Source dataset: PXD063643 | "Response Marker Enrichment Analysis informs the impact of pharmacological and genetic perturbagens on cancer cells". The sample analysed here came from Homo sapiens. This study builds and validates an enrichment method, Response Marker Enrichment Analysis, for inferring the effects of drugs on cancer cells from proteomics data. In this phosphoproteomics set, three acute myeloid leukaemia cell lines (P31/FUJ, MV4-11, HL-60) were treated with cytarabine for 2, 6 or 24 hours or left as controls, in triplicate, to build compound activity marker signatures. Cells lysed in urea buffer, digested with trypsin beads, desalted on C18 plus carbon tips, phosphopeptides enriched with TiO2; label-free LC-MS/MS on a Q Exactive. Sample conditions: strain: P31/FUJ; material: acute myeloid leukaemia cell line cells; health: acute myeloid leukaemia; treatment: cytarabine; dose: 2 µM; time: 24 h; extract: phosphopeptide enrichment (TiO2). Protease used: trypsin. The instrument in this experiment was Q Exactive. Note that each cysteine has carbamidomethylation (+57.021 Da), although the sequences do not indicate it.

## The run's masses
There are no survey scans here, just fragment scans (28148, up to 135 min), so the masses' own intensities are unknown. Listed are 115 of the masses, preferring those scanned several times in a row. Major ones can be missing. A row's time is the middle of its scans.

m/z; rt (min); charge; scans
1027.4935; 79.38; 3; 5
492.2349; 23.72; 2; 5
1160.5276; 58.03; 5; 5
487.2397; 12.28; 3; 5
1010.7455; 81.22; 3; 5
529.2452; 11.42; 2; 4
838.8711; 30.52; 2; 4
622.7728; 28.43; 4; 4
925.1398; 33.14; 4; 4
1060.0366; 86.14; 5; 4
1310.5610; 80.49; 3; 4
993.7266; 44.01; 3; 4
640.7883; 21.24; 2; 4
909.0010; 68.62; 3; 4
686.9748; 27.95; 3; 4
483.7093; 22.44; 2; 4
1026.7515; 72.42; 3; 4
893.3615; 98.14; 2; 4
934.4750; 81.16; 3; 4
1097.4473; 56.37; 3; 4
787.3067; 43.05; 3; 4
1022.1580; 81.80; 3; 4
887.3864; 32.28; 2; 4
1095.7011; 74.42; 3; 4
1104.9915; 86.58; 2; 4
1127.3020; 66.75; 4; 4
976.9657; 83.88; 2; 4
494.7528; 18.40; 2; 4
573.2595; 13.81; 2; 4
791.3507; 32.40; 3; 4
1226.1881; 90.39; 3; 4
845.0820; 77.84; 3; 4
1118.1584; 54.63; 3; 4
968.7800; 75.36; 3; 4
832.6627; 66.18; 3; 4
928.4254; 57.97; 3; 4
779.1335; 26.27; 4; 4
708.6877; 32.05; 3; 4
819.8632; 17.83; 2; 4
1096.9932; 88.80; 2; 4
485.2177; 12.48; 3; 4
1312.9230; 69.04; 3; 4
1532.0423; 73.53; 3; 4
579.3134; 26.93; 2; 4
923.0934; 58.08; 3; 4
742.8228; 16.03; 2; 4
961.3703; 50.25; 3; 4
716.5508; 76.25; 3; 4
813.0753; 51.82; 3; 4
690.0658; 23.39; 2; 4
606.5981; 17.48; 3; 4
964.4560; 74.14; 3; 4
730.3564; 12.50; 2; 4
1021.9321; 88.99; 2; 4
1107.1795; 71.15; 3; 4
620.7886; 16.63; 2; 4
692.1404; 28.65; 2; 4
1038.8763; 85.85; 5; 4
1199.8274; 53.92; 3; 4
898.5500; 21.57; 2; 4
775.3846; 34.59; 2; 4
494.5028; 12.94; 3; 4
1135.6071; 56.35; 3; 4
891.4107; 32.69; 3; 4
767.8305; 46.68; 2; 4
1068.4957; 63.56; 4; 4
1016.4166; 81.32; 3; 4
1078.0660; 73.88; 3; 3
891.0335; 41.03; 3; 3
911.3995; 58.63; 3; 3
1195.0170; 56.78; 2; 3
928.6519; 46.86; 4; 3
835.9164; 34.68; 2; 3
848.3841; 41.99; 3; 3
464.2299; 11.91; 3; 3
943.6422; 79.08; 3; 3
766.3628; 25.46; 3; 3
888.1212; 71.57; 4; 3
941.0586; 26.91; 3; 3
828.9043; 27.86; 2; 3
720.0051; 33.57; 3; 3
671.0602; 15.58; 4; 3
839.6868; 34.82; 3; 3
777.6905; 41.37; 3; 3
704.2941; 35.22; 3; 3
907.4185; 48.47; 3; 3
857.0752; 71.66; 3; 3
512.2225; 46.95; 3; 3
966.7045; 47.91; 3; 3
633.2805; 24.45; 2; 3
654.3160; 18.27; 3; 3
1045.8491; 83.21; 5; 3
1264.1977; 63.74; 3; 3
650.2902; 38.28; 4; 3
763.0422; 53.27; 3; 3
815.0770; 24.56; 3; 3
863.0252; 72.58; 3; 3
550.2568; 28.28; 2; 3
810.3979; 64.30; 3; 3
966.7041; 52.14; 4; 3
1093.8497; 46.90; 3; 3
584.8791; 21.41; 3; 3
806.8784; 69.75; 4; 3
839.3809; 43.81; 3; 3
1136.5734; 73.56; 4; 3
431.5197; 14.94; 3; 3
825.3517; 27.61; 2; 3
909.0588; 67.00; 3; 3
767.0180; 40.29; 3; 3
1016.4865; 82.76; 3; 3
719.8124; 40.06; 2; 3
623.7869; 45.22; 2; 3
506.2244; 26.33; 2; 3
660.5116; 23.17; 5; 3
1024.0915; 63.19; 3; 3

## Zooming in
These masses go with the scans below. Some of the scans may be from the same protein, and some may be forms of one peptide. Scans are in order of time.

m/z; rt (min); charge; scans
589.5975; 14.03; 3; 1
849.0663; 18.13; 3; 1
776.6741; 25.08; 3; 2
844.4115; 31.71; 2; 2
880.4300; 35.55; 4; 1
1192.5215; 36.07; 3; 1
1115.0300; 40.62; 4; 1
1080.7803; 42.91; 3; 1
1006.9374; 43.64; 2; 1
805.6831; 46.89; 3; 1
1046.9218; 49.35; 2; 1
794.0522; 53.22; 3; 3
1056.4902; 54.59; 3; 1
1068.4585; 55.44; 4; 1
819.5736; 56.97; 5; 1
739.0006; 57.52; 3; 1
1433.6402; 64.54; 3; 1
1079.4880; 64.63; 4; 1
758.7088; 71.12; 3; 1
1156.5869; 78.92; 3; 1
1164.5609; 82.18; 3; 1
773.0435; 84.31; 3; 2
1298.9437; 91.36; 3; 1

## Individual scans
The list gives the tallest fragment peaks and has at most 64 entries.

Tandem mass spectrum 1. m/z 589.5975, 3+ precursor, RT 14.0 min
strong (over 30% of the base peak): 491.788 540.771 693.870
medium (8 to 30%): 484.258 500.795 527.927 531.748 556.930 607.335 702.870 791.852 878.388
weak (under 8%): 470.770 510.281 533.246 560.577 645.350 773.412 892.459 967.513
Ranking: {"SPPPRS[Phospho]PPPS[Phospho]PPTHR": "tentative", "S[Phospho]PPPRSPPPS[Phospho]PPTHR": "doubtful"}
Ion assignments (first sequence): y4 = 510.281 | y5 +P = 607.335 | y9(2+) = 533.246 | y13(2+) = 791.852 | y7-H3PO4 = 773.412 | y9-H3PO4 = 967.513 | y9-H3PO4(2+) = 484.258 | b8-H2O = 878.388 | b10-H3PO4(2+) = 531.748 | p-H3PO4(3+) = 556.930

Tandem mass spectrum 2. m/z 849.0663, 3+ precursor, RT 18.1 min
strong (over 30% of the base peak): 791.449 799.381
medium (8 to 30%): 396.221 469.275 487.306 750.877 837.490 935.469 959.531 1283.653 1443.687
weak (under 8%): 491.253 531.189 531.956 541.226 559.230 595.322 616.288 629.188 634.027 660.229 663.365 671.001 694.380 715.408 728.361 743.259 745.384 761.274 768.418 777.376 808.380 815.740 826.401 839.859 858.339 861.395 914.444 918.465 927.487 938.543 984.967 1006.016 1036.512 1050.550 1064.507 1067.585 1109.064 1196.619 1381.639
Ranking: {"ETTSGTSTEPVKNSS[Phospho]PAPPQPAPGK": "leaning", "ETTSGTSTEPVKNS[Phospho]SPAPPQPAPGK": "doubtful"}
Ion assignments (first sequence): y5 = 469.275 | y7 +PQ = 694.380 | y8 +P = 791.449 | y8(2+) = 396.221 | y10 +PA = 959.531 | y14(2+) = 728.361 | y16(2+) +PV = 826.401 | y19(2+) +STE = 984.967 | y23-H3PO4(2+) = 1109.064 | b6-H2O = 559.230

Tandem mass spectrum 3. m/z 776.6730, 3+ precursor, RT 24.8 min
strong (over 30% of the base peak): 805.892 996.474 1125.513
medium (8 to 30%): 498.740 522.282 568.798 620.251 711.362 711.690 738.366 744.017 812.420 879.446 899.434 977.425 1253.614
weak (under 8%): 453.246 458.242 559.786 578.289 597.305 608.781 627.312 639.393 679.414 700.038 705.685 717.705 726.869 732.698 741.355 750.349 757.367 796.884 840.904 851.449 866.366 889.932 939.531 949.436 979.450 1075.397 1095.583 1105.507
Ranking: {"RQS[Phospho]VS[Phospho]PPYKEPSAYQSSTR": "confident"}
Ion assignments: y5 = 578.289 | y6 +Y = 741.355 | y9 +PSA = 996.474 | y9(2+) = 498.740 | y10 +E = 1125.513 | y11 +K = 1253.614 | y11(2+) = 627.312 | y13(2+) +PY = 757.367 | y14(2+) +P = 805.892 | b8 = 1075.397 | y9-NH3 = 979.450 | y14-H2O(2+) = 796.884 | y16-H3PO4(2+) = 889.932 | b5-H3PO4 = 620.251 | b8-H3PO4 = 977.425 | b9-H3PO4 = 1105.507 | p-H3PO4(3+) = 744.017

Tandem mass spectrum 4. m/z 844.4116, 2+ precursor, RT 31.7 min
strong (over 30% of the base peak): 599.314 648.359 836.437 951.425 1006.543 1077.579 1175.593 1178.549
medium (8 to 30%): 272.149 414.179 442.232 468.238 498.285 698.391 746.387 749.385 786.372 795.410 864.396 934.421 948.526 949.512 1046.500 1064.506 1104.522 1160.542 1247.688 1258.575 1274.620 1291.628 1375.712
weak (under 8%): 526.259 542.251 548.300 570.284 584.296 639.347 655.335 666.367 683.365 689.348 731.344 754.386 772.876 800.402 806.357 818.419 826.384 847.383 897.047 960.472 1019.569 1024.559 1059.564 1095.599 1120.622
Ranking: {"AEAAAVAGLST[Phospho]PGSLHR": "tentative", "AEAAAVAGLSTPGS[Phospho]LHR": "tentative"}
Ion assignments (first sequence): y6 = 666.367 | y7 +T[Phospho] = 847.383 | y8 +S = 934.421 | y10 +GL = 1104.522 | y12 +VA = 1274.620 | b7 = 584.296 | y6-H2O = 648.359 | y8-H3PO4 = 836.437 | y9-H3PO4 = 949.512 | y10-H3PO4 = 1006.543 | y11-H3PO4 = 1077.579 | y13-H3PO4 = 1247.688 | p-H3PO4(2+) = 795.410

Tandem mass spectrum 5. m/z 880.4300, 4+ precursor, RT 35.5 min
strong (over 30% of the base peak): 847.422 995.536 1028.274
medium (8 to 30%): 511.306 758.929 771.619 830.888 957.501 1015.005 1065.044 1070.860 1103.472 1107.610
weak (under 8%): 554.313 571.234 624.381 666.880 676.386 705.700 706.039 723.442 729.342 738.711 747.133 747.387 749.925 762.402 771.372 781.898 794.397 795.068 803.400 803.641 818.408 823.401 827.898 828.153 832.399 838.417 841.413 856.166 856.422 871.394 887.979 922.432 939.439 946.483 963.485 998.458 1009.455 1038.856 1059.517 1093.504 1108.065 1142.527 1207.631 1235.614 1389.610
Ranking: {"PLPEPSEQEGESVKAS[Phospho]QEPSPKPGTEVIPAAPR": "tentative", "PLPEPSEQEGESVKASQEPS[Phospho]PKPGTEVIPAAPR": "doubtful", "PLPEPSEQEGES[Phospho]VKASQEPSPKPGTEVIPAAPR": "doubtful", "PLPEPS[Phospho]EQEGESVKASQEPSPKPGTEVIPAAPR": "doubtful"}
Ion assignments (first sequence): y5 = 511.306 | y6 +I = 624.381 | y7 +V = 723.442 | y11 = 1107.610 | y11(2+) = 554.313 | y13(2+) +PK = 666.880 | y15(2+) +PS = 758.929 | y30(4+) = 803.641 | y31(4+) +P = 827.898 | y32(4+) +L = 856.166 | b21(2+) = 1142.527 | b30(3+) = 1059.517 | y15-H2O(2+) = 749.925 | y19-H3PO4(2+) = 957.501 | y24-H3PO4(2+) = 1207.631 | b21-H3PO4(2+) = 1093.504 | b26-H2O(2+) = 1389.610 | y31(4+) M+1 = 828.153 | y32(4+) M+1 = 856.422

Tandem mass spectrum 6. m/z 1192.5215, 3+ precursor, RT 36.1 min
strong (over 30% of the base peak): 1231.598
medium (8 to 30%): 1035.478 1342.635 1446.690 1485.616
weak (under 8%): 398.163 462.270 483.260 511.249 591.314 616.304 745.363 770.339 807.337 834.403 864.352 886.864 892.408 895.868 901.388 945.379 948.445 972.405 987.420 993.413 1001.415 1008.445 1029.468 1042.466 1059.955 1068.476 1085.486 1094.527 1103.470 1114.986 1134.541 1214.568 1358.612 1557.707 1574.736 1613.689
Ranking: {"PNEGIPHS[Phospho]SQTQEQDCLQSQPVSNNEEMAIK": "tentative", "PNEGIPHSS[Phospho]QTQEQDCLQSQPVSNNEEMAIK": "doubtful", "PNEGIPHSSQT[Phospho]QEQDCLQSQPVSNNEEMAIK": "doubtful"}
Ion assignments (first sequence): y4 = 462.270 | y5 +E = 591.314 | y7 +NE = 834.403 | y8 +N = 948.445 | y9 +S = 1035.478 | y10 +V = 1134.541 | y11 +P = 1231.598 | y11(2+) = 616.304 | y13 +SQ = 1446.690 | y14 +Q = 1574.736 | b4 = 398.163 | b5 +I = 511.249 | b7 +PH = 745.363 | b13 = 1485.616 | b14 +Q = 1613.689 | b14(2+) = 807.337 | b17(2+) +DCL = 1001.415 | y11-NH3 = 1214.568 | y12-NH3 = 1342.635 | y14-NH3 = 1557.707 | b10-H3PO4 = 1029.468 | b16-H3PO4(2+) = 895.868 | b19-H3PO4(2+) = 1059.955

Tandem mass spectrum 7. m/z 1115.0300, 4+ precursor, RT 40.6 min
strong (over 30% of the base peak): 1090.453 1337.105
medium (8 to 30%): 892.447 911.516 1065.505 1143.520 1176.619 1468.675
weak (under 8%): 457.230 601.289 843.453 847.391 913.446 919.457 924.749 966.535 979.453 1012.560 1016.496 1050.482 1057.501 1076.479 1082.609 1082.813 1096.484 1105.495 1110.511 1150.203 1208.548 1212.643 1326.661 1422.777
Ranking: {"AVRPEVNTVASSDEVCDGDREKEEPPS[Phospho]PIEATPPQSLLEK selected as M+1": "tentative"}
Ion assignments: y8 = 911.516 | y9 +T = 1012.560 | y11 +EA = 1212.643 | y13 +PI = 1422.777 | y16(2+) +PPS[Phospho] = 892.447 | b9 = 966.535 | b13 = 1326.661 | b24(2+) = 1337.105 | y16-H3PO4(2+) = 843.453 | b27-H3PO4(2+) = 1468.675 | p-NH3(4+) = 1110.511

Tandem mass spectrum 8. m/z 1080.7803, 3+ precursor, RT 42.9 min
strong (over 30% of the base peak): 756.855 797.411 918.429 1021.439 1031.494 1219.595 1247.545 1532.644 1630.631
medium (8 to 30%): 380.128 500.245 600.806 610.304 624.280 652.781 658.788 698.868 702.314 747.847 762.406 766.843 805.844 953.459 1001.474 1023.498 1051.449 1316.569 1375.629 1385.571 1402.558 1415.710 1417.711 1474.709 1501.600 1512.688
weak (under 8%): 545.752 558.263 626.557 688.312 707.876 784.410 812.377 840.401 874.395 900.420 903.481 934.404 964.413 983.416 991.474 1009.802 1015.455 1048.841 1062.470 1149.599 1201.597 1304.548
Ranking: {"SLGYHGSSYS[Phospho]PEGVEPVS[Phospho]PVSS[Phospho]PSLTHDK": "tentative", "SLGYHGSS[Phospho]YSPEGVEPVS[Phospho]PVSS[Phospho]PSLTHDK": "doubtful", "SLGYHGS[Phospho]SYSPEGVEPVS[Phospho]PVSS[Phospho]PSLTHDK": "doubtful", "S[Phospho]LGYHGSSYSPEGVEPVS[Phospho]PVSS[Phospho]PSLTHDK": "doubtful"}
Ion assignments (first sequence): y4 = 500.245 | y7 +PSL = 797.411 | y8 +S[Phospho] = 964.413 | y9 +S = 1051.449 | y11 +PV = 1247.545 | y11(2+) = 624.280 | y14(2+) +PVS[Phospho] = 805.844 | b5 = 558.263 | b7 +GS = 702.314 | b13 = 1402.558 | b14 +V = 1501.600 | b15 +E = 1630.631 | y9-H3PO4 = 953.459 | y11-H3PO4 = 1149.599 | y12-H3PO4 = 1316.569 | y12-H3PO4(2+) = 658.788 | y14-H3PO4 = 1512.688 | y14-H3PO4(2+) = 756.855 | b9-H2O = 934.404 | b10-H3PO4 = 1021.439 | b13-H3PO4 = 1304.548 | b13-H3PO4(2+) = 652.781 | b15-H3PO4 = 1532.644 | b15-H3PO4(2+) = 766.843

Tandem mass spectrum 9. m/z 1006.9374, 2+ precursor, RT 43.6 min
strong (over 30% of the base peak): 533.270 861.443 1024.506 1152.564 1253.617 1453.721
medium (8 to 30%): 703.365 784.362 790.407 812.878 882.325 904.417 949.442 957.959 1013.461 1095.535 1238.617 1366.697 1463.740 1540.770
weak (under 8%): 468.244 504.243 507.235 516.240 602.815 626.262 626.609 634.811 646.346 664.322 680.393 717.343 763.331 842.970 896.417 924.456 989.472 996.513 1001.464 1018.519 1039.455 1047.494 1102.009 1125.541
Ranking: {"S[Phospho]SSMSSLTGAYASGIPSSSR": "doubtful", "SSS[Phospho]MSSLTGAYASGIPSSSR": "doubtful", "SS[Phospho]SMSSLTGAYASGIPSSSR": "doubtful"}
Ion assignments (first sequence): y5 = 533.270 | y6 +I = 646.346 | y7 +G = 703.365 | y8 +S = 790.407 | y9 +A = 861.443 | y10 +Y = 1024.506 | y11 +A = 1095.535 | y12 +G = 1152.564 | y13 +T = 1253.617 | y14 +L = 1366.697 | y15 +S = 1453.721 | y16 +S = 1540.770 | y5-NH3 = 516.240 | y10-NH3(2+) = 504.243 | b8-H3PO4 = 763.331 | p-H3PO4(2+) = 957.959

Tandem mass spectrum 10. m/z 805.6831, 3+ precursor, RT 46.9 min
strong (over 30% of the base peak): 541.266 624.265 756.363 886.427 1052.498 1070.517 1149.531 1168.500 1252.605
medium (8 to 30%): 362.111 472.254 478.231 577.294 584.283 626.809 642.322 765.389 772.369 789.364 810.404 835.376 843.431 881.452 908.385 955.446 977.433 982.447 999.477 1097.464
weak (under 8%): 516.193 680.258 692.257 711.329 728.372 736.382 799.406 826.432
Ranking: {"RLSDS[Phospho]PVFDAPPS[Phospho]PPDSLSDR": "fairly confident"}
Ion assignments: y5 = 577.294 | y7 +PD = 789.364 | y8 +P = 886.427 | y11(2+) +PPS[Phospho] = 624.265 | b4 = 472.254 | b7 +S[Phospho]PV = 835.376 | b8 +F = 982.447 | b9 +D = 1097.464 | b10 +A = 1168.500 | y9-H3PO4 = 955.446 | y9-H3PO4(2+) = 478.231 | y10-H3PO4 = 1052.498 | y11-H3PO4 = 1149.531 | b5-H3PO4 = 541.266 | b9-H3PO4 = 999.477 | b10-H3PO4 = 1070.517 | b11-H3PO4(2+) = 584.283 | internal-PPS[Phospho] = 362.111

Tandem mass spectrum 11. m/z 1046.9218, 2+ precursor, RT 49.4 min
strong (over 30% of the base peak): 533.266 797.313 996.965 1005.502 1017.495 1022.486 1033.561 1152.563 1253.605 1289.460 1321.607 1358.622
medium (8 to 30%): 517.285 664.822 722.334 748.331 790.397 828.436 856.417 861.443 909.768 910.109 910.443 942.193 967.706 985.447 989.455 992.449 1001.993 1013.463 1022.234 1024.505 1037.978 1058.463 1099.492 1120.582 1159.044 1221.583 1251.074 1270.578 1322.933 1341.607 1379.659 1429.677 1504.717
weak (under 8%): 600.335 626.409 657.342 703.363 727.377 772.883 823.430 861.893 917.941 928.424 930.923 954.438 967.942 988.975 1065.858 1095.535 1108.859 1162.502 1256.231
Ranking: {"S[Phospho]SSMS[Phospho]SLTGAYASGIPSSSR": "doubtful", "SSSMS[Phospho]S[Phospho]LTGAYASGIPSSSR": "doubtful", "S[Phospho]SSMSS[Phospho]LTGAYASGIPSSSR": "doubtful", "SSS[Phospho]MS[Phospho]SLTGAYASGIPSSSR": "doubtful"}
Ion assignments (first sequence): y5 = 533.266 | y7 +GI = 703.363 | y8 +S = 790.397 | y9 +A = 861.443 | y10 +Y = 1024.505 | y11 +A = 1095.535 | y12 +G = 1152.563 | y13 +T = 1253.605 | y15(2+) +SL = 727.377

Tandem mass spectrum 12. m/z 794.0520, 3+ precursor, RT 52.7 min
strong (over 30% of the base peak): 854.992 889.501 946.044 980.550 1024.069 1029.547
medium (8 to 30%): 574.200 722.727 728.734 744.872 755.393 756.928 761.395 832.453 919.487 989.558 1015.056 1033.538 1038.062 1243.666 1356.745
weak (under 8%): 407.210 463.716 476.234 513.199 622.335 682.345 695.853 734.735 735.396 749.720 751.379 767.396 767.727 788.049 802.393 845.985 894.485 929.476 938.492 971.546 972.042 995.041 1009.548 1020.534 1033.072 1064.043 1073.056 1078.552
Ranking: {"HSS[Phospho]IS[Phospho]PVRLPLNSSLGAELSR": "tentative", "HS[Phospho]SIS[Phospho]PVRLPLNSSLGAELSR": "tentative"}
Ion assignments (first sequence): y8 = 832.453 | y9 +S = 919.487 | y10 +N = 1033.538 | y12 +PL = 1243.666 | y12(2+) = 622.335 | y13 +L = 1356.745 | y14(2+) +R = 756.928 | y16(2+) +PV = 854.992 | y17(2+) +S[Phospho] = 938.492 | y18(2+) +I = 995.041 | y16-H2O(2+) = 845.985 | y17-H3PO4(2+) = 889.501 | y17-H2O(2+) = 929.476 | y18-H3PO4(2+) = 946.044 | y19-H3PO4(2+) = 1029.547 | y20-H3PO4(2+) = 1073.056 | b4-H3PO4 = 407.210 | b5-H3PO4 = 574.200 | b8-H3PO4(2+) = 463.716 | b12-H3PO4(2+) = 682.345 | p-H3PO4(3+) = 761.395 | p-H2O(3+) = 788.049

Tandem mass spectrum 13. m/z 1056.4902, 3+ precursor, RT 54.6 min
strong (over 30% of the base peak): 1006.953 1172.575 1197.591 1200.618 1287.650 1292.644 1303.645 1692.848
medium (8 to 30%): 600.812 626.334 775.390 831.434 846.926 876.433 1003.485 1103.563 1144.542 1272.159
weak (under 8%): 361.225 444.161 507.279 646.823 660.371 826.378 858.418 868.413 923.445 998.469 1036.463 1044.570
Ranking: {"SGSETPDGPLS[Phospho]PGKMEDISPVQTDALDSVR selected as M+2": "fairly confident"}
Ion assignments: y6 = 660.371 | y7 +D = 775.390 | y8 +T = 876.433 | y10 +VQ = 1103.563 | y11 +P = 1200.618 | y11(2+) = 600.812 | y12 +S = 1287.650 | y8-H2O = 858.418 | y23-H3PO4(2+) = 1197.591 | y25-H3PO4(2+) = 1303.645

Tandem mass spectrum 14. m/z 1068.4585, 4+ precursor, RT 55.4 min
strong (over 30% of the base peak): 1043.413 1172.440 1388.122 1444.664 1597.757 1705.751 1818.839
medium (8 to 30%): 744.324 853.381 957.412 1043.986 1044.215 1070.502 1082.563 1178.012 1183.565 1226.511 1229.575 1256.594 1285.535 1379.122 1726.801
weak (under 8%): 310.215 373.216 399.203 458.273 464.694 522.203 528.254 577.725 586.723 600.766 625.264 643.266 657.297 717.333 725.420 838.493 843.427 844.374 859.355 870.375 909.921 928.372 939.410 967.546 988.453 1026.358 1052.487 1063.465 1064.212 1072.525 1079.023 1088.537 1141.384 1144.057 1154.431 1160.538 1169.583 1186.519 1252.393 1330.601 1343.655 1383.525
Ranking: {"RPTLAWLEDSSSCSDIPKLEGDSDDLLEDS[Phospho]DSEEHSR": "confident"}
Ion assignments: y3 +HSR = 399.203 | y4 +E = 528.254 | y5 +E = 657.297 | y6 +S = 744.324 | y7 +D = 859.355 | y8 +S[Phospho] = 1026.358 | y9 +D = 1141.384 | y11 +LE = 1383.525 | b6 = 725.420 | b7 +L = 838.493 | b8 +E = 967.546 | b9 +D = 1082.563 | b10 +S = 1169.583 | b12 +SS = 1343.655 | b15 +CSD = 1705.751 | b15(2+) = 853.381 | b16 +I = 1818.839 | b16(2+) = 909.921 | b19(2+) +PKL = 1079.023 | b22(2+) +EGD = 1229.575 | b24(2+) +SD = 1330.601 | b25(2+) +D = 1388.122 | b26(2+) +L = 1444.664 | y8-H3PO4 = 928.372 | y8-H3PO4(2+) = 464.694 | y9-H3PO4 = 1043.413 | y9-H3PO4(2+) = 522.203 | y10-H3PO4 = 1172.440 | y10-H2O = 1252.393 | y10-H3PO4(2+) = 586.723 | y11-H3PO4 = 1285.535 | y11-H3PO4(2+) = 643.266 | y21-H3PO4(2+) = 1178.012 | b15-H2O(2+) = 844.374 | b19-NH3(2+) = 1070.502 | b25-H2O(2+) = 1379.122 | p-H3PO4(4+) = 1043.986 | p-NH3(4+) = 1064.212

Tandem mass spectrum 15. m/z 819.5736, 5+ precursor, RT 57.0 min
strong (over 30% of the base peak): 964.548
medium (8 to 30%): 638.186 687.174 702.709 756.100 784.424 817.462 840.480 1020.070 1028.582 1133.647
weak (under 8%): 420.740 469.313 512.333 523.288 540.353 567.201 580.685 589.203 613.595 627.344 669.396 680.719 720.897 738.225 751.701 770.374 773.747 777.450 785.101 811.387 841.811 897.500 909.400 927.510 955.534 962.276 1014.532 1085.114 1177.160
Ranking: {"QADIIKDLAKTNELDFWY[Phospho]PGAT[Phospho]HHVAANM[Oxidation]MVDFR": "doubtful", "QADIIKDLAKTNELDFWY[Phospho]PGAT[Phospho]HHVAANMM[Oxidation]VDFR": "doubtful", "QADIIKDLAKT[Phospho]NELDFWYPGAT[Phospho]HHVAANM[Oxidation]MVDFR": "doubtful", "QADIIKDLAKT[Phospho]NELDFWY[Phospho]PGATHHVAANM[Oxidation]MVDFR": "doubtful"}
Ion assignments (first sequence): b6 = 669.396 | b7 +D = 784.424 | b8 +L = 897.500 | b13(2+) = 720.897 | b5-H2O = 523.288

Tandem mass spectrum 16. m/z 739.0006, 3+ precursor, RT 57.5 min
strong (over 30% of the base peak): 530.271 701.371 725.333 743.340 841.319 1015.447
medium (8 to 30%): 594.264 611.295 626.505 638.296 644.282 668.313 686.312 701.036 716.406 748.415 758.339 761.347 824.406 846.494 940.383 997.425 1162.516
Ranking: {"QQVSWEQEFLVGSS[Phospho]PGGSGR": "leaning", "QQVSWEQEFLVGS[Phospho]SPGGSGR": "doubtful"}
Ion assignments (first sequence): y6 = 530.271 | y9 +GSS[Phospho] = 841.319 | y10 +V = 940.383 | b6 = 758.339 | b8 +QE = 1015.447 | b9 +F = 1162.516 | y8-H3PO4 = 686.312 | y9-H3PO4 = 743.340 | b5-H2O = 611.295 | b8-H2O = 997.425

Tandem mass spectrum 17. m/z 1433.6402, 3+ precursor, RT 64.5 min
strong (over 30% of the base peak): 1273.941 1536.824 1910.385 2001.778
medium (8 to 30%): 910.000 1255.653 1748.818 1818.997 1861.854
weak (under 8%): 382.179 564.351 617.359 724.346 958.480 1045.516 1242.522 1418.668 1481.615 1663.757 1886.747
Ranking: {"SS[Phospho]PQPPEGLTEMEEEEEEEQDPGKPALPLSPEDLESLR": "leaning", "S[Phospho]SPQPPEGLTEMEEEEEEEQDPGKPALPLSPEDLESLR": "doubtful"}
Ion assignments (first sequence): y5 = 617.359 | y8 +PED = 958.480 | y9 +S = 1045.516 | y11 +PL = 1255.653 | y14 +PAL = 1536.824 | y17 +PGK = 1818.997 | y17(2+) = 910.000 | y25(2+) = 1418.668 | y29(2+) = 1663.757 | y31(2+) +GL = 1748.818 | y33(2+) +PE = 1861.854 | y34(2+) +P = 1910.385 | internal-PGKPAL = 564.351

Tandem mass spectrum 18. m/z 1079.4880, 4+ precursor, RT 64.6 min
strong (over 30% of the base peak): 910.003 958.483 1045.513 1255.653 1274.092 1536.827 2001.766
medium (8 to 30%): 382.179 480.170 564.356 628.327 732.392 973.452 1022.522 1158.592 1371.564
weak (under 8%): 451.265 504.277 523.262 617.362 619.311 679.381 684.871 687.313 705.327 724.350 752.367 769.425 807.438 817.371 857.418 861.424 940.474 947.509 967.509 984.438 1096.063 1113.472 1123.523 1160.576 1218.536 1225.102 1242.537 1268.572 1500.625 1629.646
Ranking: {"SS[Phospho]PQPPEGLTEM[Oxidation]EEEEEEEQDPGKPALPLSPEDLESLR": "leaning", "S[Phospho]SPQPPEGLTEM[Oxidation]EEEEEEEQDPGKPALPLSPEDLESLR": "doubtful"}
Ion assignments (first sequence): y4 = 504.277 | y5 +L = 617.362 | y6 +D = 732.392 | y7 +E = 861.424 | y8 +P = 958.483 | y9 +S = 1045.513 | y9(2+) = 523.262 | y10 +L = 1158.592 | y11 +P = 1255.653 | y11(2+) = 628.327 | y12(2+) +L = 684.871 | y14 +PA = 1536.827 | y17(2+) +PGK = 910.003 | y18(2+) +D = 967.509 | y20(2+) +EQ = 1096.063 | y21(2+) +E = 1160.576 | y22(2+) +E = 1225.102 | y8-H2O = 940.474 | b7-H3PO4 = 705.327 | internal-PGKPA = 451.265

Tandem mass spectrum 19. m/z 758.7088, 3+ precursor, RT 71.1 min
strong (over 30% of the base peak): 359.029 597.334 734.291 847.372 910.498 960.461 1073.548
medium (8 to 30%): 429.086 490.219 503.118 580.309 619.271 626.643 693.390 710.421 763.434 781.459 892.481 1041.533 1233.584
Ranking: {"QQVQLLAEMCILIDENDNK": "confident"}
Ion assignments: y4 = 490.219 | y5 +E = 619.271 | y6 +D = 734.291 | y7 +I = 847.372 | y8 +L = 960.461 | y9 +I = 1073.548 | y10 +C = 1233.584 | b5 = 597.334 | b6 +L = 710.421 | b7 +A = 781.459 | b8 +E = 910.498 | b9 +M = 1041.533 | b5-NH3 = 580.309 | b6-NH3 = 693.390 | b7-H2O = 763.434 | b8-H2O = 892.481

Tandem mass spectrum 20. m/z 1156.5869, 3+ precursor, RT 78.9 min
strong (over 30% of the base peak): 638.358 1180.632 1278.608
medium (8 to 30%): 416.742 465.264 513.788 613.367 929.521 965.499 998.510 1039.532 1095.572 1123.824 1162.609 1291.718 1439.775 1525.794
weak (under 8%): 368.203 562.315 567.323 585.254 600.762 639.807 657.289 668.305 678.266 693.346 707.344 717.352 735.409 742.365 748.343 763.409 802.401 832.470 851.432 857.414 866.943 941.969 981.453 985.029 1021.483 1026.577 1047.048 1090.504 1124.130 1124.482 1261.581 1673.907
Ranking: {"ALRPEAPPPPPPAFSFQEFLPSLNSS[Phospho]PLDIR": "leaning", "ALRPEAPPPPPPAFSFQEFLPSLNS[Phospho]SPLDIR": "doubtful"}
Ion assignments (first sequence): y5 = 613.367 | y8 +NSS[Phospho] = 981.453 | y11 +PSL = 1278.608 | y11(2+) = 639.807 | b5 = 567.323 | b6 +A = 638.358 | b7 +P = 735.409 | b8 +P = 832.470 | b8(2+) = 416.742 | b9 +P = 929.521 | b9(2+) = 465.264 | b10 +P = 1026.577 | b10(2+) = 513.788 | b11(2+) +P = 562.315 | b13 +PA = 1291.718 | b15 +FS = 1525.794 | b15(2+) = 763.409 | b18(2+) +FQE = 965.499 | b20(2+) +FL = 1095.572 | y11-H3PO4 = 1180.632 | y11-NH3 = 1261.581

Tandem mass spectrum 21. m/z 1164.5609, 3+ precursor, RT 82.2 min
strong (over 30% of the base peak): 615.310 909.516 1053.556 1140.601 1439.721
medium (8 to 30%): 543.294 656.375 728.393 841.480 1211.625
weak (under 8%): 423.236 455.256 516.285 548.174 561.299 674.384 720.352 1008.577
Ranking: {"NSVLFLPVDPEDSPLGSST[Phospho]PM[Oxidation]ASPDLLPEDVR selected as M+1": "doubtful", "NSVLFLPVDPEDS[Phospho]PLGSSTPM[Oxidation]ASPDLLPEDVR selected as M+1": "doubtful", "NSVLFLPVDPEDSPLGSS[Phospho]TPM[Oxidation]ASPDLLPEDVR selected as M+1": "doubtful", "NSVLFLP[Oxidation]VDPEDS[Phospho]PLGSSTPMASPDLLPEDVR selected as M+1": "doubtful"}
Ion assignments (first sequence): y5 = 615.310 | y6 +L = 728.393 | y7 +L = 841.480 | y9 +PD = 1053.556 | y10 +S = 1140.601 | b5 = 561.299 | b6 +L = 674.384 | b11 = 1211.625 | b5-H2O = 543.294 | b6-H2O = 656.375

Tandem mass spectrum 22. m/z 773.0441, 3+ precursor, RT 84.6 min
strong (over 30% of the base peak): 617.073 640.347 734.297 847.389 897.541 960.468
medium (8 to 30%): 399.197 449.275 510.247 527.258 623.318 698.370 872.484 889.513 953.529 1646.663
Ranking: {"[Carbamyl]-QQVQLLAEMCILIDENDNK": "tentative"}
Ion assignments: y6 = 734.297 | y7 +I = 847.389 | y8 +L = 960.468 | b3 +[Carbamyl]-QQV = 399.197 | b4 +Q = 527.258 | b5 +L = 640.347 | b5-NH3 = 623.318

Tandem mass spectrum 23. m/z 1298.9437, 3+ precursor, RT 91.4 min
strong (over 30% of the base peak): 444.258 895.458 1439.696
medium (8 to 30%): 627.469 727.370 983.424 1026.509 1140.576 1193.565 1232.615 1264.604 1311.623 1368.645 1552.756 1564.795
Ranking: {"APPLPDS[Phospho]PQPLAS[Phospho]SPGPW[Oxidation]GLEALAGGDLMPAPADPTAR selected as M+1": "tentative", "APPLPDS[Phospho]PQPLAS[Phospho]SP[Oxidation]GPWGLEALAGGDLMPAPADPTAR selected as M+1": "doubtful"}
Ion assignments (first sequence): y4 = 444.258 | y7 +PAD = 727.370 | y9 +PA = 895.458 | y10 +M = 1026.509 | y13 +GDL = 1311.623 | y14 +G = 1368.645 | y15 +A = 1439.696 | y16 +L = 1552.756 | b9 = 983.424 | b11 +PL = 1193.565 | b12 +A = 1264.604

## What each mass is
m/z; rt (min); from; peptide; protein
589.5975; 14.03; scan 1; SPPPRS[Phospho]PPPS[Phospho]PPTHR (site uncertain); POM121
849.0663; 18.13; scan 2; ETTSGTSTEPVKNSS[Phospho]PAPPQPAPGK (site uncertain); CDK12
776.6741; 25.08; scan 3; RQS[Phospho]VS[Phospho]PPYKEPSAYQSSTR; CDK12
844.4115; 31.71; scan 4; AEAAAVAGLST[Phospho]PGSLHR (site uncertain); AGAP2
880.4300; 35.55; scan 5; PLPEPSEQEGESVKAS[Phospho]QEPSPKPGTEVIPAAPR (site uncertain); FLYWCH2
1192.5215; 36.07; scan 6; PNEGIPHS[Phospho]SQTQEQDCLQSQPVSNNEEMAIK (site uncertain); ERCC6
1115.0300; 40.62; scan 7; AVRPEVNTVASSDEVCDGDREKEEPPS[Phospho]PIEATPPQSLLEK selected as M+1 (uncertain); PHF2, if the peptide is right
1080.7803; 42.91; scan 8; SLGYHGSSYS[Phospho]PEGVEPVS[Phospho]PVSS[Phospho]PSLTHDK (site uncertain); NCOR2
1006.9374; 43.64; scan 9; S[Phospho]SSMSSLTGAYASGIPSSSR (site uncertain); POM121
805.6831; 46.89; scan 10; RLSDS[Phospho]PVFDAPPS[Phospho]PPDSLSDR; ZFP36L2
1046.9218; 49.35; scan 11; S[Phospho]SSMS[Phospho]SLTGAYASGIPSSSR (only a guess); POM121, if the peptide is right
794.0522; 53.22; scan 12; HSS[Phospho]IS[Phospho]PVRLPLNSSLGAELSR (site uncertain); CDK12
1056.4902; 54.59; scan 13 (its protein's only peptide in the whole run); SGSETPDGPLS[Phospho]PGKMEDISPVQTDALDSVR selected as M+2; MGA (rests on one peptide)
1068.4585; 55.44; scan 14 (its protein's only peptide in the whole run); RPTLAWLEDSSSCSDIPKLEGDSDDLLEDS[Phospho]DSEEHSR; BIRC6 (rests on one peptide)
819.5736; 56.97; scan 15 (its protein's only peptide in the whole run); QADIIKDLAKTNELDFWY[Phospho]PGAT[Phospho]HHVAANM[Oxidation]MVDFR (only a guess); CPA3, if the peptide is right (rests on one peptide)
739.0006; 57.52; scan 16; QQVSWEQEFLVGSS[Phospho]PGGSGR (site uncertain); SPINDOC
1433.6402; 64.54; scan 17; SS[Phospho]PQPPEGLTEMEEEEEEEQDPGKPALPLSPEDLESLR (site uncertain); IL17RA
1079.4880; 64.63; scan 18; SS[Phospho]PQPPEGLTEM[Oxidation]EEEEEEEQDPGKPALPLSPEDLESLR (site uncertain); IL17RA
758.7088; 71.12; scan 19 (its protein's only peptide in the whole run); QQVQLLAEMCILIDENDNK; IDI1 (rests on one peptide)
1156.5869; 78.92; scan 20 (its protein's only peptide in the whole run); ALRPEAPPPPPPAFSFQEFLPSLNSS[Phospho]PLDIR (site uncertain); GMIP (rests on one peptide)
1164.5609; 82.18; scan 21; NSVLFLPVDPEDSPLGSST[Phospho]PM[Oxidation]ASPDLLPEDVR selected as M+1 (only a guess); IL17RA, if the peptide is right
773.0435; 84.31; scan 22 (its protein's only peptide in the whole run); [Carbamyl]-QQVQLLAEMCILIDENDNK (only a guess); IDI1, if the peptide is right (rests on one peptide)
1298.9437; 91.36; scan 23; APPLPDS[Phospho]PQPLAS[Phospho]SPGPW[Oxidation]GLEALAGGDLMPAPADPTAR selected as M+1 (site uncertain); FCHO1

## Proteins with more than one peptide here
- Scans 1 and 9: 2 peptides of Nuclear envelope pore membrane protein POM 121 (POM121, Q96HA1). These scans cover residues 179-193 and 391-410 of its 1249 residues. Scan 11 may belong here too.
- Scans 2, 3 and 12: 3 peptides of Cyclin-dependent kinase 12 (CDK12, Q9NYV4). These scans cover residues 272-290, 381-401 and 1069-1093 of its 1490 residues.